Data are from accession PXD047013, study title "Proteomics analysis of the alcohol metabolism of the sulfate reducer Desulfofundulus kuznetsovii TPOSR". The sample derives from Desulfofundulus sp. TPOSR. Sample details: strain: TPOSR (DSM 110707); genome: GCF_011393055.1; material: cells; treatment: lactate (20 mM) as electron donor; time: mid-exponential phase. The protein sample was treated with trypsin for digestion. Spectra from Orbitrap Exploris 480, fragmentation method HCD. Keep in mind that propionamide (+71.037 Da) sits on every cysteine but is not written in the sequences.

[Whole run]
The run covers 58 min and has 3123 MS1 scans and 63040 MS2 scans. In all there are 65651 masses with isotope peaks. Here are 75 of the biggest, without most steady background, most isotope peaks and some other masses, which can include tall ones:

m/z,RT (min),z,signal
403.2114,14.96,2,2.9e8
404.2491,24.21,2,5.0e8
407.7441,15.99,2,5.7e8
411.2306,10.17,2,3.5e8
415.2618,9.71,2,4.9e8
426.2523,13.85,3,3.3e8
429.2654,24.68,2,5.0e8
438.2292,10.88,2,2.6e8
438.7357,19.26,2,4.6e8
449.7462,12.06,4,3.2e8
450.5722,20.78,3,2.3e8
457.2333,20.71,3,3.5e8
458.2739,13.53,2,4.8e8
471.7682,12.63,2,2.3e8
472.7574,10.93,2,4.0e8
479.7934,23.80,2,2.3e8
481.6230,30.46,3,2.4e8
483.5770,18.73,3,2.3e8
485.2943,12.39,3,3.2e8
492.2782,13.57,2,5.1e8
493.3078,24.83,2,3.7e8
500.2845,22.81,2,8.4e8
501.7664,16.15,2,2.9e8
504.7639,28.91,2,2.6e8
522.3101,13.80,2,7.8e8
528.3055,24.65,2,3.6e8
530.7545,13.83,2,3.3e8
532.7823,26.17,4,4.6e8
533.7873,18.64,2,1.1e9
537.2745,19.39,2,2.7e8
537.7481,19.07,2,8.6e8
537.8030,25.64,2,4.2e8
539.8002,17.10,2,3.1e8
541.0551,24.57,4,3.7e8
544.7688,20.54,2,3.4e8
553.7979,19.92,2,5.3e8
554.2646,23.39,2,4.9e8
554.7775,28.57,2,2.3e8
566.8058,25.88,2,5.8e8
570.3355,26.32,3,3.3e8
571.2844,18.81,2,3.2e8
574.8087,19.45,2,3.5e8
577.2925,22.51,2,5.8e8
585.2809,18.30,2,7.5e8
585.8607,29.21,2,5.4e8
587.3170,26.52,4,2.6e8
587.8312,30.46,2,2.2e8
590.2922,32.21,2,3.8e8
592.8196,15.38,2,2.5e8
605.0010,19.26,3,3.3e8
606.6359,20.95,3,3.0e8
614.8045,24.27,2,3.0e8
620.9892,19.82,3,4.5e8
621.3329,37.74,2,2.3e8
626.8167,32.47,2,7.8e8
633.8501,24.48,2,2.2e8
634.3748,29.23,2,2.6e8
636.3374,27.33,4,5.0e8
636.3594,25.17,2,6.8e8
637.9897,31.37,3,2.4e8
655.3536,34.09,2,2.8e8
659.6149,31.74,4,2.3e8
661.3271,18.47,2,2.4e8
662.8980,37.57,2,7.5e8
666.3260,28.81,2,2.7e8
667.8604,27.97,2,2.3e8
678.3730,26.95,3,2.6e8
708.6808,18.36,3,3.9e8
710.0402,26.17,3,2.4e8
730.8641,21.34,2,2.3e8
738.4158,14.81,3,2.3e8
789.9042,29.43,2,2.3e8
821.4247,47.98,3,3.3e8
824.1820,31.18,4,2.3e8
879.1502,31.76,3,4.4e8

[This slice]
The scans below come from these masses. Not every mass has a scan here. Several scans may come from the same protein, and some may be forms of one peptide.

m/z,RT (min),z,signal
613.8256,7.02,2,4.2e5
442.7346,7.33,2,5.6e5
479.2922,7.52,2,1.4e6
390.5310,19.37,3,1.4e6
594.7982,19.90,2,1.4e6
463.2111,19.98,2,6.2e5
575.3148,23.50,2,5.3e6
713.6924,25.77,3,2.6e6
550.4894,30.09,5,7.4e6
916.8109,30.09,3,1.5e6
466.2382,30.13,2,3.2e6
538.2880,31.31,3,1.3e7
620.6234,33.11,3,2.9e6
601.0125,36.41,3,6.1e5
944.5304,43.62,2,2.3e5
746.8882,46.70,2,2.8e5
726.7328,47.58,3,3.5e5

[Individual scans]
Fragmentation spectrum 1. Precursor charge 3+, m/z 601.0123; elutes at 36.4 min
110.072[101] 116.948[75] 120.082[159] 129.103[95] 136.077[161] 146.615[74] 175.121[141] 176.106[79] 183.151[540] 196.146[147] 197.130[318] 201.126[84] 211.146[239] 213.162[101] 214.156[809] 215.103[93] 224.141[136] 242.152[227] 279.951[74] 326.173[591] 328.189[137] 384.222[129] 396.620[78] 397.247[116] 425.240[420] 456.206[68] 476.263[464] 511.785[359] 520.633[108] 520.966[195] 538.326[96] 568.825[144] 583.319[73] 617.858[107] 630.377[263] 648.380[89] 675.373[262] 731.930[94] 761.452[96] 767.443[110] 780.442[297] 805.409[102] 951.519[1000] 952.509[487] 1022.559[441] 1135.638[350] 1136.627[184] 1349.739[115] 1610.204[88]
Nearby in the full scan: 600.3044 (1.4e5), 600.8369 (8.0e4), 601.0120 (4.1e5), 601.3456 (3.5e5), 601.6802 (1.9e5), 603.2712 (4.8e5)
Candidates, best first: {"QLPIDVIAPSHGVIWR": "99%"}
Protein: Flavorubredoxin (SAMN02745219_01640, A0A1M6G5M6, Desulfofundulus thermosubterraneus)
Matched peaks:
ion	m/z
imm(H)	110.07
y1	175.12
LP-CO internal	183.15
LP internal	211.15
VI internal	213.16
a2	214.16
DV internal	215.10
b2-H2O	224.14
b2	242.15
PID internal	326.17
IDV internal	328.19
y6²⁺	384.22
PIDV internal	425.24
y8²⁺	476.26
y9²⁺	511.79
y14³⁺	520.63
y14³⁺ M+1	520.97
PIDVI internal	538.33
y11²⁺	617.86
y5	630.38
b6-H2O	648.38
y12²⁺	675.37
b7-H2O	761.45
y6	767.44
y14²⁺	780.44
y8	951.52
y9	1022.56
y10	1135.64
y12	1349.74

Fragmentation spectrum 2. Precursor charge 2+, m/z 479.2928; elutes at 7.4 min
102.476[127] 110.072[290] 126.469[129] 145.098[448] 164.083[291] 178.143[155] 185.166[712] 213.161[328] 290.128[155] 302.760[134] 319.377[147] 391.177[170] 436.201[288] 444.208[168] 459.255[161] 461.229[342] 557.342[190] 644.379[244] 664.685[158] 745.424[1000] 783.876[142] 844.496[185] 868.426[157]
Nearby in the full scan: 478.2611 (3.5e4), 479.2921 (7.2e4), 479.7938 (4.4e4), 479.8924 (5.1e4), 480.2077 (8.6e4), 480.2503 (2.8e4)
Candidates, best first: {"IVTSPQGKK": "90%"}
Protein: Flavorubredoxin (SAMN02745219_01640, A0A1M6G5M6, Desulfofundulus thermosubterraneus)
Matched peaks:
ion	m/z
a2	185.17
b2	213.16
y5	557.34
y6	644.38
y7	745.42
y8	844.50

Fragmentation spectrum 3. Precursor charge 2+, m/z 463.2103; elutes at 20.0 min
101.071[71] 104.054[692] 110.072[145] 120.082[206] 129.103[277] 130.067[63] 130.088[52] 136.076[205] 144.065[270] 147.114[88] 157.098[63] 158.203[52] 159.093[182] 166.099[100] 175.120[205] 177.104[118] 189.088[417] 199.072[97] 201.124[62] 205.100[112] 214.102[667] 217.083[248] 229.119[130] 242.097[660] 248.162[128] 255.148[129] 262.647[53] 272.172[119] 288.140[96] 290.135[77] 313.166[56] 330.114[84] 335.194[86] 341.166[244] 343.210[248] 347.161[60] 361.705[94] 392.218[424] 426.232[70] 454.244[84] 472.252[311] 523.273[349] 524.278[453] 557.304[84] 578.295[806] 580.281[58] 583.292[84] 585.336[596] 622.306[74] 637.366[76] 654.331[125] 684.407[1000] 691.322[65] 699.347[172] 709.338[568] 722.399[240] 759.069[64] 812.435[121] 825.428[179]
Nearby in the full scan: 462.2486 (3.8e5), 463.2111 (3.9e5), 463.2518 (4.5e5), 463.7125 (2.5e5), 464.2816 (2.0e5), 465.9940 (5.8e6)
Candidates, best first: {"DTMWGSTK": "99%"}
Protein: Flavorubredoxin (SAMN02745219_01640, A0A1M6G5M6, Desulfofundulus thermosubterraneus)
Matched peaks:
ion	m/z
imm(M)	104.05
y1-H2O	129.10
y1-NH3	130.09
y1	147.11
imm(W)	159.09
a2	189.09
b2-H2O	199.07
b2	217.08
y2	248.16
b3-H2O	330.11
y3	335.19
y4	392.22
y5	578.30
y6-H2O	691.32
y6	709.34

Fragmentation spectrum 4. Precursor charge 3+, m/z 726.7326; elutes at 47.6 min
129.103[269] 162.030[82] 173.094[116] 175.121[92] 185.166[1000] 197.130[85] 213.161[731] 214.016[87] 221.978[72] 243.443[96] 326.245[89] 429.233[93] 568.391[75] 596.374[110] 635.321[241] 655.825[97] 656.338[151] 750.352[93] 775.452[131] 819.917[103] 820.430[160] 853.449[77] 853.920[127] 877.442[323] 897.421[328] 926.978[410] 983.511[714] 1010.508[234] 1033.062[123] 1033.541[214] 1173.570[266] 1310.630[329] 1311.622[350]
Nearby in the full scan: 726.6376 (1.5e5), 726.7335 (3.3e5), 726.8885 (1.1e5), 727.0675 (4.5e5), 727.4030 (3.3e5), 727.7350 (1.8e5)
Candidates, best first: {"IVLVDTVKHYLFDEMLSR": "99%"}
Protein: Flavorubredoxin (SAMN02745219_01640, A0A1M6G5M6, Desulfofundulus thermosubterraneus)
Matched peaks:
ion	m/z
y1	175.12
a2	185.17
b2	213.16
b3	326.25
y5	635.32
y10²⁺	655.83
y6	750.35
y13²⁺	819.92
y14²⁺	877.44
y7	897.42
y15²⁺	926.98
y16²⁺	983.51
y8	1010.51
y17²⁺	1033.06
y9	1173.57
y10	1310.63
y10 M+1	1311.62

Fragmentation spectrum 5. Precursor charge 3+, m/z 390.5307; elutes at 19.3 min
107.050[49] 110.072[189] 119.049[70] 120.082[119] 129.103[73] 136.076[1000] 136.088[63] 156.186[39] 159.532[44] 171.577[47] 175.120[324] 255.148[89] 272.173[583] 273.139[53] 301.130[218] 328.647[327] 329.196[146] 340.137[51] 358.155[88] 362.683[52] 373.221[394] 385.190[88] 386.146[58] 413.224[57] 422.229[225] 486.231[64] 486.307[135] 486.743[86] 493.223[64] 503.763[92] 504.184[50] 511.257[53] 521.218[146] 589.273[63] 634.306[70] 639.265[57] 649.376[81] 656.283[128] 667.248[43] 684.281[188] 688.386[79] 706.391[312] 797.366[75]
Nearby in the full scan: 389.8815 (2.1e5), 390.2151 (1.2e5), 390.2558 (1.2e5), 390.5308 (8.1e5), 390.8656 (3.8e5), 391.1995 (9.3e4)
Candidates, best first: {"YFH[+15.9949]GYLTPR": "40%"}
Protein: Flavorubredoxin (SAMN02745219_01640, A0A1M6G5M6, Desulfofundulus thermosubterraneus), if the peptide is right
Matched peaks:
ion	m/z
imm(H)	110.07
imm(F)	120.08
imm(Y)	136.08
y1	175.12
y2-NH3	255.15
y2	272.17
FH[+15.9949]-CO internal	273.14
FH[+15.9949] internal	301.13
FH[+15.9949]G internal	358.16
y3	373.22
y4	486.31
a4	493.22
y8²⁺	503.76
b4	521.22
y5	649.38
a5	656.28
b5	684.28
y6-H2O	688.39
y6	706.39
b6	797.37

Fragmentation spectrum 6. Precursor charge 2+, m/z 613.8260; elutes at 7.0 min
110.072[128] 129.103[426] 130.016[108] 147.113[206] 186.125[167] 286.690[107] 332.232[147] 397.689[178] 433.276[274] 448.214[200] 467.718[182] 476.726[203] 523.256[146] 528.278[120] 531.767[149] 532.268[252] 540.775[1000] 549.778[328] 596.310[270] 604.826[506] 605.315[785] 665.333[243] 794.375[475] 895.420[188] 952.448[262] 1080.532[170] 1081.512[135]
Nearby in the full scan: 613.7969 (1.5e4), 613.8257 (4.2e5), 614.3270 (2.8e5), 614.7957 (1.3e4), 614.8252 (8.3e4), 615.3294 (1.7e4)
Candidates, best first: {"RWANHETGKK": "99%"}
Protein: Flavorubredoxin (SAMN02745219_01640, A0A1M6G5M6, Desulfofundulus thermosubterraneus)
Matched peaks:
ion	m/z
imm(H)	110.07
y1-H2O	129.10
y1	147.11
GK internal	186.13
y3	332.23
b6²⁺	397.69
y4	433.28
b7²⁺	448.21
b8-H2O²⁺	467.72
b8²⁺	476.73
b4	528.28
b9-H2O²⁺	531.77
b9-NH3²⁺	532.27
b9²⁺	540.78
precursor-H2O²⁺	604.83
precursor-NH3²⁺	605.32
b5	665.33
b6	794.38
b7	895.42
b8	952.45
b9	1080.53

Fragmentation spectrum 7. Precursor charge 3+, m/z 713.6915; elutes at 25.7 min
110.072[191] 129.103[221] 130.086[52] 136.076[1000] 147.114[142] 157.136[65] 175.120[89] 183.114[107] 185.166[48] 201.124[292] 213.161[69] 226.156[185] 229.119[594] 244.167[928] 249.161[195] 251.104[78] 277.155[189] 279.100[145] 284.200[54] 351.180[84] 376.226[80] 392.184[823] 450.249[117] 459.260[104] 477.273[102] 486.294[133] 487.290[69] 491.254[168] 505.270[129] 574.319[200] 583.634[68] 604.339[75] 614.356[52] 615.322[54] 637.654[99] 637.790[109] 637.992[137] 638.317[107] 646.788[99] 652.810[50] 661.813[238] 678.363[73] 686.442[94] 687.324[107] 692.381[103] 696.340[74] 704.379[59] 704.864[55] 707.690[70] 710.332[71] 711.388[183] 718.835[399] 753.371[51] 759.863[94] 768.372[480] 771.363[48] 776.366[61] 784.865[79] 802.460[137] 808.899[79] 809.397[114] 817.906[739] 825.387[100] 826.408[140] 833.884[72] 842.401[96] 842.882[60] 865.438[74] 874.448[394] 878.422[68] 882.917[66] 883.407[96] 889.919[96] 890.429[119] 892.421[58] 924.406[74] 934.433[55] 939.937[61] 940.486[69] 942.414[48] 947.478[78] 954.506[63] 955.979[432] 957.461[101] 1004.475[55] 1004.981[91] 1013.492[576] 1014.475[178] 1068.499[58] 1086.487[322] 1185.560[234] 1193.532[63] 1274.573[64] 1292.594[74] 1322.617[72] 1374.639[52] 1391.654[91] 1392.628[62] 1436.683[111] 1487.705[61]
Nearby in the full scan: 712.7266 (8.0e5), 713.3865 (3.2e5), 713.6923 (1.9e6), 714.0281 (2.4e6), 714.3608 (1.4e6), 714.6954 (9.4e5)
Candidates, best first: {"IDYLVVNHVEMDHSGSVPK": "99%"}
Protein: Flavorubredoxin (SAMN02745219_01640, A0A1M6G5M6, Desulfofundulus thermosubterraneus)
Matched peaks:
ion	m/z
imm(H)	110.07
y1-H2O	129.10
y1-NH3	130.09
imm(Y)	136.08
y1	147.11
LV-CO internal	185.17
a2	201.12
LV internal	213.16
y2-H2O	226.16
b2	229.12
y2	244.17
YL-CO internal	249.16
DY-CO internal	251.10
YL internal	277.16
DY internal	279.10
VNH internal	351.18
YLV internal	376.23
b3	392.18
VVNH internal	450.25
a4	477.27
y5	487.29
DYLV internal	491.25
b4	505.27
y6	574.32
b5	604.34
y17³⁺	637.65
y17³⁺ M+1	637.99
y12-H2O²⁺	652.81
y12²⁺	661.81
precursor-H2O³⁺	707.69
y13-NH3²⁺	710.33
y7	711.39
y13²⁺	718.84
y14-NH3²⁺	759.86
y14²⁺	768.37
y15-H2O²⁺	808.90
y15-NH3²⁺	809.40
y15²⁺	817.91
y8	826.41
y16-H2O²⁺	865.44
y16²⁺	874.45
b16-H2O²⁺	889.92
b16-H2O²⁺ M+1	890.43
b17-NH3²⁺	939.94
y17-NH3²⁺	947.48
b8	954.51
y17²⁺	955.98
y9	957.46
y18-H2O²⁺	1004.48
y18-NH3²⁺	1004.98
y18²⁺	1013.49
y10	1086.49
y11	1185.56
y12	1322.62
y13	1436.68

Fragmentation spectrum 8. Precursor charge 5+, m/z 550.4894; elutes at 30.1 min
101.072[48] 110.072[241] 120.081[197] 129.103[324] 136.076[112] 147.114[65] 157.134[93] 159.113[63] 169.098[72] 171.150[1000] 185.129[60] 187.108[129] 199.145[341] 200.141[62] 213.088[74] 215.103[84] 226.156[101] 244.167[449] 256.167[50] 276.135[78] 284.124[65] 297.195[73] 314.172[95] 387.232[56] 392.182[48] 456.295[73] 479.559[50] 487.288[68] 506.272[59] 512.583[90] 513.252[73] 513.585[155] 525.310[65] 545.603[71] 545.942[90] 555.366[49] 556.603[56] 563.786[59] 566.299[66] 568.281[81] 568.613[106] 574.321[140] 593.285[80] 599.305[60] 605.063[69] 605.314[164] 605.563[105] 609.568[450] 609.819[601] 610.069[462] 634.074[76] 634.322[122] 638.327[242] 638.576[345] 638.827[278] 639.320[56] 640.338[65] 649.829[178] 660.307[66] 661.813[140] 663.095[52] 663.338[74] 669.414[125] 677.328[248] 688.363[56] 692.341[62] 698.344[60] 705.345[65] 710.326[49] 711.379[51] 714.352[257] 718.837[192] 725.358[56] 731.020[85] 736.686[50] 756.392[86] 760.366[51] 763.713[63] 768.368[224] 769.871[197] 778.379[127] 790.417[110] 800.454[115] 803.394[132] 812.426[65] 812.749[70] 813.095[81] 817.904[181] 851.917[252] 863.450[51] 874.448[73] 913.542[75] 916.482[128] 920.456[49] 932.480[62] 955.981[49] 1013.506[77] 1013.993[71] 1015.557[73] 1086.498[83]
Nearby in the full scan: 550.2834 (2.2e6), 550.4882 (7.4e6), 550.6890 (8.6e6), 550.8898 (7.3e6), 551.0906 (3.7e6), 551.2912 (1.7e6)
Relative to scan 7, this peptide measures about 609.36 Da heavier. Recurring here: scan 7's y7, y10, y12²⁺, y13²⁺, y14²⁺, y15²⁺, y16²⁺ and y17²⁺.
Candidates, best first: {"VVDPAKIDYLVVNHVEMDHSGSVPK": "99%"}
Protein: Flavorubredoxin (SAMN02745219_01640, A0A1M6G5M6, Desulfofundulus thermosubterraneus)
Matched peaks:
ion	m/z
imm(H)	110.07
y1-H2O	129.10
imm(Y)	136.08
y1	147.11
a2	171.15
b2	199.15
y2-H2O	226.16
y2	244.17
DPA internal	284.12
PAK internal	297.20
b3	314.17
IDY internal	392.18
y13³⁺	479.56
y5	487.29
y14³⁺	512.58
y15³⁺	545.60
y15³⁺ M+1	545.94
y6	574.32
y11²⁺	593.29
y12²⁺	661.81
y13-NH3²⁺	710.33
y7	711.38
y13²⁺	718.84
y20³⁺	756.39
y14²⁺	768.37
y22³⁺	812.43
y15²⁺	817.90
y16²⁺	874.45
y17²⁺	955.98
y10	1086.50

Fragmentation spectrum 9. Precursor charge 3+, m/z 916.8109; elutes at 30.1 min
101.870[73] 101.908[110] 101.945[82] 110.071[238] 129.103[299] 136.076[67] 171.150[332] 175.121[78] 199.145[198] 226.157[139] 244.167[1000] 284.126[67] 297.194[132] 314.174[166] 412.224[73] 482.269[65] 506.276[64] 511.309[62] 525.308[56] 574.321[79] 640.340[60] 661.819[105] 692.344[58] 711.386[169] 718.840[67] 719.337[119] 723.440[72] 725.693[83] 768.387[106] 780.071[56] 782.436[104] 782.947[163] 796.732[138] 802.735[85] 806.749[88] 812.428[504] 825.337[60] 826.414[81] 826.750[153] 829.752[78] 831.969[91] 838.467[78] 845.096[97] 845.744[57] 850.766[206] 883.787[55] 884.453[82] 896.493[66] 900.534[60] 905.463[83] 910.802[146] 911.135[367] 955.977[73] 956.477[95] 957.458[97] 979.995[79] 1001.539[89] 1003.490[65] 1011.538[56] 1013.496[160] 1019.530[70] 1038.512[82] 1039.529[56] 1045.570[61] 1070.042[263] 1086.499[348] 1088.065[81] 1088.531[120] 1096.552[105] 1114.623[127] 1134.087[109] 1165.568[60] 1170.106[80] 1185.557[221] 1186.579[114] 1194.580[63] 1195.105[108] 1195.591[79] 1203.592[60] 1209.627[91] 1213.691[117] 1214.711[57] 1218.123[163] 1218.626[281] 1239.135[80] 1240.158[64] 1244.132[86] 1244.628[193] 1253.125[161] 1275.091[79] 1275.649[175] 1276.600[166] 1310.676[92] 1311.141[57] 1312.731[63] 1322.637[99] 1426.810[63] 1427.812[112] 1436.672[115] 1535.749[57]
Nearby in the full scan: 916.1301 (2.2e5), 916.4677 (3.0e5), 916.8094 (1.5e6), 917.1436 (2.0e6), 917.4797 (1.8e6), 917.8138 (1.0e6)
Same neutral mass as scan 8, in a different charge state and at about the same time. Recurring here: that scan's y2, y6, y7, y10, y12²⁺, y13²⁺, y17²⁺ and y22³⁺.
Candidates, best first: {"VVDPAKIDYLVVNHVEMDHSGSVPK": "99%"}
Protein: Flavorubredoxin (SAMN02745219_01640, A0A1M6G5M6, Desulfofundulus thermosubterraneus)
Matched peaks:
ion	m/z
imm(H)	110.07
y1-H2O	129.10
imm(Y)	136.08
a2	171.15
b2	199.15
y2-H2O	226.16
y2	244.17
DPA internal	284.13
PAK internal	297.19
b3	314.17
DPAK internal	412.22
b5	482.27
PAKID internal	525.31
y6	574.32
y12²⁺	661.82
y7	711.39
y13²⁺	718.84
b7	723.44
b14²⁺	782.44
y22³⁺	812.43
y8	826.41
b15²⁺	831.97
b8	838.47
y23³⁺	850.77
y24³⁺	883.79
b16²⁺	896.49
precursor-H2O³⁺	910.80
precursor-NH3³⁺	911.14
y17²⁺	955.98
y17²⁺ M+1	956.48
y9	957.46
b9	1001.54
y18²⁺	1013.50
b18²⁺	1019.53
y19²⁺	1070.04
y10	1086.50
b19²⁺	1088.07
b10	1114.62
y20²⁺	1134.09
y11	1185.56
b22-H2O²⁺	1194.58
b22-NH3²⁺	1195.11
b22²⁺	1203.59
y22-NH3²⁺	1209.63
b11	1213.69
y22²⁺	1218.12
y22²⁺ M+1	1218.63
b23-H2O²⁺	1244.13
b23-NH3²⁺	1244.63
b23²⁺	1253.13
y23²⁺	1275.65
y12	1322.64
b13	1426.81
y13	1436.67
y14	1535.75

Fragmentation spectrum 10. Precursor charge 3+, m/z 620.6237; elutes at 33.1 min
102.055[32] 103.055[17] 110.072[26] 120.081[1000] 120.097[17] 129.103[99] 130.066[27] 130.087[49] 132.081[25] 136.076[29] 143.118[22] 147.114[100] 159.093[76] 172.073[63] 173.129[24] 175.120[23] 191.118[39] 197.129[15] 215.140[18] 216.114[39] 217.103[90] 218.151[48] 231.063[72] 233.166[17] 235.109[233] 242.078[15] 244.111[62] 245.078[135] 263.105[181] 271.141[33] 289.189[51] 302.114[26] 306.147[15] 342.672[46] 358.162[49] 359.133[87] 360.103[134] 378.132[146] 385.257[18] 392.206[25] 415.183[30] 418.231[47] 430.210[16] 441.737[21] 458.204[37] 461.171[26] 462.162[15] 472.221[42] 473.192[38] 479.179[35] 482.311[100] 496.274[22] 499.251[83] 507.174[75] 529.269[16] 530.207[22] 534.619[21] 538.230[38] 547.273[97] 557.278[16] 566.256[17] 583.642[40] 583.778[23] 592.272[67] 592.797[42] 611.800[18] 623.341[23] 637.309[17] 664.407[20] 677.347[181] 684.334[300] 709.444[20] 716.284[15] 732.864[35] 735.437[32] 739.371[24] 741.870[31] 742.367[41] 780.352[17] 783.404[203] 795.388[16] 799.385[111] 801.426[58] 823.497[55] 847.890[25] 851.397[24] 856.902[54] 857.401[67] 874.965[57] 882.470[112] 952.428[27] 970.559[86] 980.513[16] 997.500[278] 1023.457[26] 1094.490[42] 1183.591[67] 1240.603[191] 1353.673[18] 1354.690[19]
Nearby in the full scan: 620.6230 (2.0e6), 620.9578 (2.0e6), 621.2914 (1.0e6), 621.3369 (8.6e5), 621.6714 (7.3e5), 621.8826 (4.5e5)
Candidates, best first: {"FDDELGWDVVHEEAAK": "99%"}
Protein: Flavorubredoxin (SAMN02745219_01640, A0A1M6G5M6, Desulfofundulus thermosubterraneus)
Matched peaks:
ion	m/z
imm(E)	102.06
imm(H)	110.07
imm(F)	120.08
y1-H2O	129.10
y1-NH3	130.09
y1	147.11
imm(W)	159.09
GW-CO internal	216.11
y2	218.15
DD internal	231.06
a2	235.11
GW internal	244.11
DE internal	245.08
b2	263.11
y3	289.19
WD internal	302.11
y6²⁺	342.67
DEL internal	358.16
DDE internal	360.10
b3	378.13
y7²⁺	392.21
DELG internal	415.18
y4	418.23
y8²⁺	441.74
GWDV internal	458.20
LGWD internal	472.22
DDEL internal	473.19
a4	479.18
y9²⁺	499.25
b4	507.17
y5-H2O	529.27
y5	547.27
y10-NH3²⁺	583.78
y11-H2O²⁺	611.80
y12²⁺	677.35
y6	684.33
y13-H2O²⁺	732.86
y13²⁺	741.87
y13²⁺ M+1	742.37
y7	783.40
y14²⁺	799.39
y15-H2O²⁺	847.89
y15²⁺	856.90
y15²⁺ M+1	857.40
y8	882.47
y9	997.50
y10	1183.59
y11	1240.60
y12	1353.67

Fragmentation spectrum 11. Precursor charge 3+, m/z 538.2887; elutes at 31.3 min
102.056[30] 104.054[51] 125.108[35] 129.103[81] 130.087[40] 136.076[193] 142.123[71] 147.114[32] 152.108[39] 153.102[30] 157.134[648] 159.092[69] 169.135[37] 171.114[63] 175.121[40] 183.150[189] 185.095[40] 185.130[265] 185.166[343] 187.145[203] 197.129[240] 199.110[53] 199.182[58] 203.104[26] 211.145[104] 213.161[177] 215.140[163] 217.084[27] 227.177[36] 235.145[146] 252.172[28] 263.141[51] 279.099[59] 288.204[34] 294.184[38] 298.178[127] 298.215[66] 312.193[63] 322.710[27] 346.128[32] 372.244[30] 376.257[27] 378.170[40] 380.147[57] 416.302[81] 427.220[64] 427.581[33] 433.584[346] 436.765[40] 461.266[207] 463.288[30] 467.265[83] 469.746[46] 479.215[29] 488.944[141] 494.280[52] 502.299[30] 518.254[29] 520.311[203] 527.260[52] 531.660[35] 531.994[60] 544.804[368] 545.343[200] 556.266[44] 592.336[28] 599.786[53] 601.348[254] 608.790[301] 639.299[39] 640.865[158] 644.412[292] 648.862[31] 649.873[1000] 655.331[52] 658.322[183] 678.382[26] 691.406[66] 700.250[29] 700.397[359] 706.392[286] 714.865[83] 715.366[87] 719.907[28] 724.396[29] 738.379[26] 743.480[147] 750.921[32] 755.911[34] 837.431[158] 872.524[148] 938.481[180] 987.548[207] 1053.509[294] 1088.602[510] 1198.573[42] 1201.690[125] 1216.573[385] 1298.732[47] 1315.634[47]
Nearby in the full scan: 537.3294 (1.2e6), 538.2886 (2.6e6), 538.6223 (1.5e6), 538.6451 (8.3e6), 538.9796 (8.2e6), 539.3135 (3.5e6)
Candidates, best first: {"ALIVYDTMWGSTKK": "99%"}
Protein: Flavorubredoxin (SAMN02745219_01640, A0A1M6G5M6, Desulfofundulus thermosubterraneus)
Matched peaks:
ion	m/z
imm(M)	104.05
y1-H2O	129.10
y1-NH3	130.09
imm(Y)	136.08
y1	147.11
a2	157.13
imm(W)	159.09
b2	185.13
b3	298.22
y3	376.26
VYD internal	378.17
YDT internal	380.15
y4	463.29
y8²⁺	469.75
VYDT internal	479.22
y5-H2O	502.30
y9-H2O²⁺	518.25
y5	520.31
y9²⁺	527.26
y10-H2O²⁺	599.79
y10²⁺	608.79
y11²⁺	658.32
y6	706.39
y12²⁺	714.87
y12²⁺ M+1	715.37
y7	837.43
y8	938.48
y9	1053.51
y10-H2O	1198.57
y10	1216.57
y11	1315.63
Apparently also in the isolation window: LTTPLTDEVVEKLR, 3+, precursor 538.64. Ions: y1 175.12, b2 215.14, y2 288.20, y3 416.30, y4 545.34, y5 644.41, y6 743.48, y7 872.52, y8 987.55, y9 1088.60, y10 1201.69, y11 1298.73

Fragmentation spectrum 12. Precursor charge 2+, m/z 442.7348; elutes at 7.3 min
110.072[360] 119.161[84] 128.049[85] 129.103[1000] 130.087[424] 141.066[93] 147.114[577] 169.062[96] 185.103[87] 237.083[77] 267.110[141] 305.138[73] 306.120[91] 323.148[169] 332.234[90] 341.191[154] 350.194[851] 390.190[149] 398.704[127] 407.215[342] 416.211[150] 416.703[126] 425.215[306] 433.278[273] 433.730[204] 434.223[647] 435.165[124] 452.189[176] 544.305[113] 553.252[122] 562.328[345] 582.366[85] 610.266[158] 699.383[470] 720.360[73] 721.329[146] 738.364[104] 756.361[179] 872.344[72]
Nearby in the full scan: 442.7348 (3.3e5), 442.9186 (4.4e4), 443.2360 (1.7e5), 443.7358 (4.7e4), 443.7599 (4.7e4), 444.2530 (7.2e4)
Relative to scan 6, the neutral mass is about 342.18 Da lighter. The peaks in common include scan 6's y1, y3 and y4. Moved by the same mass: scan 6's b5 to 323.15 (b3 here), b6 to 452.19 (b4 here), b8 to 610.27 (b6 here), b9 to 738.36 (b7 here).
Candidates, best first: {"ANHETGKK": "99%"}
Protein: Flavorubredoxin (SAMN02745219_01640, A0A1M6G5M6, Desulfofundulus thermosubterraneus)
Matched peaks:
ion	m/z
imm(H)	110.07
y1-H2O	129.10
y1-NH3	130.09
y1	147.11
b2-NH3	169.06
HE internal	267.11
b3-H2O	305.14
b3-NH3	306.12
b3	323.15
y3	332.23
y6-H2O²⁺	341.19
y6²⁺	350.19
y7-NH3²⁺	398.70
y7²⁺	407.22
y4	433.28
precursor-H2O²⁺	433.73
precursor-NH3²⁺	434.22
b4-NH3	435.17
b4	452.19
y5-H2O	544.31
y5	562.33
b6	610.27
y6	699.38
b7-H2O	720.36
b7-NH3	721.33
b7	738.36

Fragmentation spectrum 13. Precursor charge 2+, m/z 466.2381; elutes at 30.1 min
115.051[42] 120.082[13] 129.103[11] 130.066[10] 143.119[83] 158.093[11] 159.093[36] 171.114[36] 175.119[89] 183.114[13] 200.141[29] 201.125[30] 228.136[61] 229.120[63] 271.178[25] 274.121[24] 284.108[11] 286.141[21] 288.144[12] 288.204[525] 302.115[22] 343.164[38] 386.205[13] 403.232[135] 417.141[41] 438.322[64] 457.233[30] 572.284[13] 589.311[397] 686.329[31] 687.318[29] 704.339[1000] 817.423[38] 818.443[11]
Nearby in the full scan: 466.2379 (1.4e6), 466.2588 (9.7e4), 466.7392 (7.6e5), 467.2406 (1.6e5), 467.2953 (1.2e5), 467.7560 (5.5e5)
Candidates, best first: {"GGIDWDLR": "99%"}
Protein: Flavorubredoxin (SAMN02745219_01640, A0A1M6G5M6, Desulfofundulus thermosubterraneus)
Matched peaks:
ion	m/z
b2	115.05
GI-CO internal	143.12
y1-NH3	158.09
imm(W)	159.09
GI internal	171.11
y1	175.12
a3	200.14
ID-CO internal	201.13
b3	228.14
ID internal	229.12
y2-NH3	271.18
DW-CO internal	274.12
GID internal	286.14
y2	288.20
DW internal	302.12
b4	343.16
y3-NH3	386.21
y3	403.23
DWD internal	417.14
precursor-H2O²⁺	457.23
y4-NH3	572.28
y4	589.31
y5-H2O	686.33
y5-NH3	687.32
y5	704.34
y6	817.42

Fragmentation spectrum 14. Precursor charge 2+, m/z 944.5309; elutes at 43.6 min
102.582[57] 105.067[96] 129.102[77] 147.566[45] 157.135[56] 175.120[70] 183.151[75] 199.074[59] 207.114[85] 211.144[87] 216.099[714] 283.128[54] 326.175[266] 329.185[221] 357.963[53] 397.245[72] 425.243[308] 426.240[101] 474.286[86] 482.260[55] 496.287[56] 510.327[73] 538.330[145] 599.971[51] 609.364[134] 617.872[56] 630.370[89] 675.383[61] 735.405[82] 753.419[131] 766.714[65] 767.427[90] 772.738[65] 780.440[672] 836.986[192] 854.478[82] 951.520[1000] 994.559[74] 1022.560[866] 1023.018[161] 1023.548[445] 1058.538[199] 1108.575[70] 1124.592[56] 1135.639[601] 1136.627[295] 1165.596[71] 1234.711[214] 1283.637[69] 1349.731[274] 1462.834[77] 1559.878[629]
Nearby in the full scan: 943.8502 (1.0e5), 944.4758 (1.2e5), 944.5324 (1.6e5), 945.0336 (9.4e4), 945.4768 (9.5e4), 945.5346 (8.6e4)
Compared with scan 1, this peptide measures about 87.03 Da heavier. Recurring here: scan 1's y5, y6, y8, y9, y10, y12, y12²⁺ and y14²⁺. Shifted by that mass: scan 1's b2 to 329.19 (b3 here).
Candidates, best first: {"SQLPIDVIAPSHGVIWR": "99%"}
Protein: Flavorubredoxin (SAMN02745219_01640, A0A1M6G5M6, Desulfofundulus thermosubterraneus)
Matched peaks:
ion	m/z
y1	175.12
LP-CO internal	183.15
b2-NH3	199.07
LP internal	211.14
b2	216.10
PID internal	326.18
b3	329.19
PIDV internal	425.24
b4	426.24
y3	474.29
PIDVI internal	538.33
PIDVIA internal	609.36
y5	630.37
y12²⁺	675.38
b7-H2O	735.41
b7	753.42
y6	767.43
y14²⁺	780.44
y15²⁺	836.99
y7	854.48
y8	951.52
y9	1022.56
y10	1135.64
y11	1234.71
y12	1349.73
y13	1462.83
y14	1559.88

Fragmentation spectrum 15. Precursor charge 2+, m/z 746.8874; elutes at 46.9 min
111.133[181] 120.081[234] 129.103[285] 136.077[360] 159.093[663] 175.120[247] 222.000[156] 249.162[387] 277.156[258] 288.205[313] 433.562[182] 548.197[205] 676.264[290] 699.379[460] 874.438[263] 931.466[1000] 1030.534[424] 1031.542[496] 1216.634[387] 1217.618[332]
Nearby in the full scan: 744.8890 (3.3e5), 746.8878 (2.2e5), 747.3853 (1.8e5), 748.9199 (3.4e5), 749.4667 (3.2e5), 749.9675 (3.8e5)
Candidates, best first: {"IYWVGGIDWDLR": "99%"}
Protein: Flavorubredoxin (SAMN02745219_01640, A0A1M6G5M6, Desulfofundulus thermosubterraneus)
Matched peaks:
ion	m/z
imm(Y)	136.08
imm(W)	159.09
y1	175.12
a2	249.16
b2	277.16
y2	288.21
y7	874.44
y8	931.47
y9	1030.53
y9 M+1	1031.54
y10	1216.63

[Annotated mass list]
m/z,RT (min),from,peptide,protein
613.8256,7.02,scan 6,RWANHETGKK,Flavorubredoxin (A0A1M6G5M6)
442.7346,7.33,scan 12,ANHETGKK,Flavorubredoxin (A0A1M6G5M6)
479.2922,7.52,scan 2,IVTSPQGKK,Flavorubredoxin (A0A1M6G5M6)
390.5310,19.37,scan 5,YFH[+15.9949]GYLTPR (only a guess),"Flavorubredoxin (A0A1M6G5M6), if the peptide is right"
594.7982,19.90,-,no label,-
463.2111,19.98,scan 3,DTMWGSTK,Flavorubredoxin (A0A1M6G5M6)
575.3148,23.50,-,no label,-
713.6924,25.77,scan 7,IDYLVVNHVEMDHSGSVPK,Flavorubredoxin (A0A1M6G5M6)
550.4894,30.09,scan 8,VVDPAKIDYLVVNHVEMDHSGSVPK,Flavorubredoxin (A0A1M6G5M6)
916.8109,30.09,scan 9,VVDPAKIDYLVVNHVEMDHSGSVPK,Flavorubredoxin (A0A1M6G5M6)
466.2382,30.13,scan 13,GGIDWDLR,Flavorubredoxin (A0A1M6G5M6)
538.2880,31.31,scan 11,ALIVYDTMWGSTKK,Flavorubredoxin (A0A1M6G5M6)
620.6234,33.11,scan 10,FDDELGWDVVHEEAAK,Flavorubredoxin (A0A1M6G5M6)
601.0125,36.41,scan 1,QLPIDVIAPSHGVIWR,Flavorubredoxin (A0A1M6G5M6)
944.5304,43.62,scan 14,SQLPIDVIAPSHGVIWR,Flavorubredoxin (A0A1M6G5M6)
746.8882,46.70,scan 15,IYWVGGIDWDLR,Flavorubredoxin (A0A1M6G5M6)
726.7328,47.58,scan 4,IVLVDTVKHYLFDEMLSR,Flavorubredoxin (A0A1M6G5M6)

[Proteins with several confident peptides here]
- Scans 1, 2, 3, 4, 6, 7, 8, 9, 10, 11, 12, 13, 14 and 15: 13 peptides of Flavorubredoxin (SAMN02745219_01640, A0A1M6G5M6, Desulfofundulus thermosubterraneus). These scans cover residues 10-21, 44-61, 65-89, 99-107, 175-190, 211-227 and 239-262 of its 390 residues. Scan 5 may belong here too.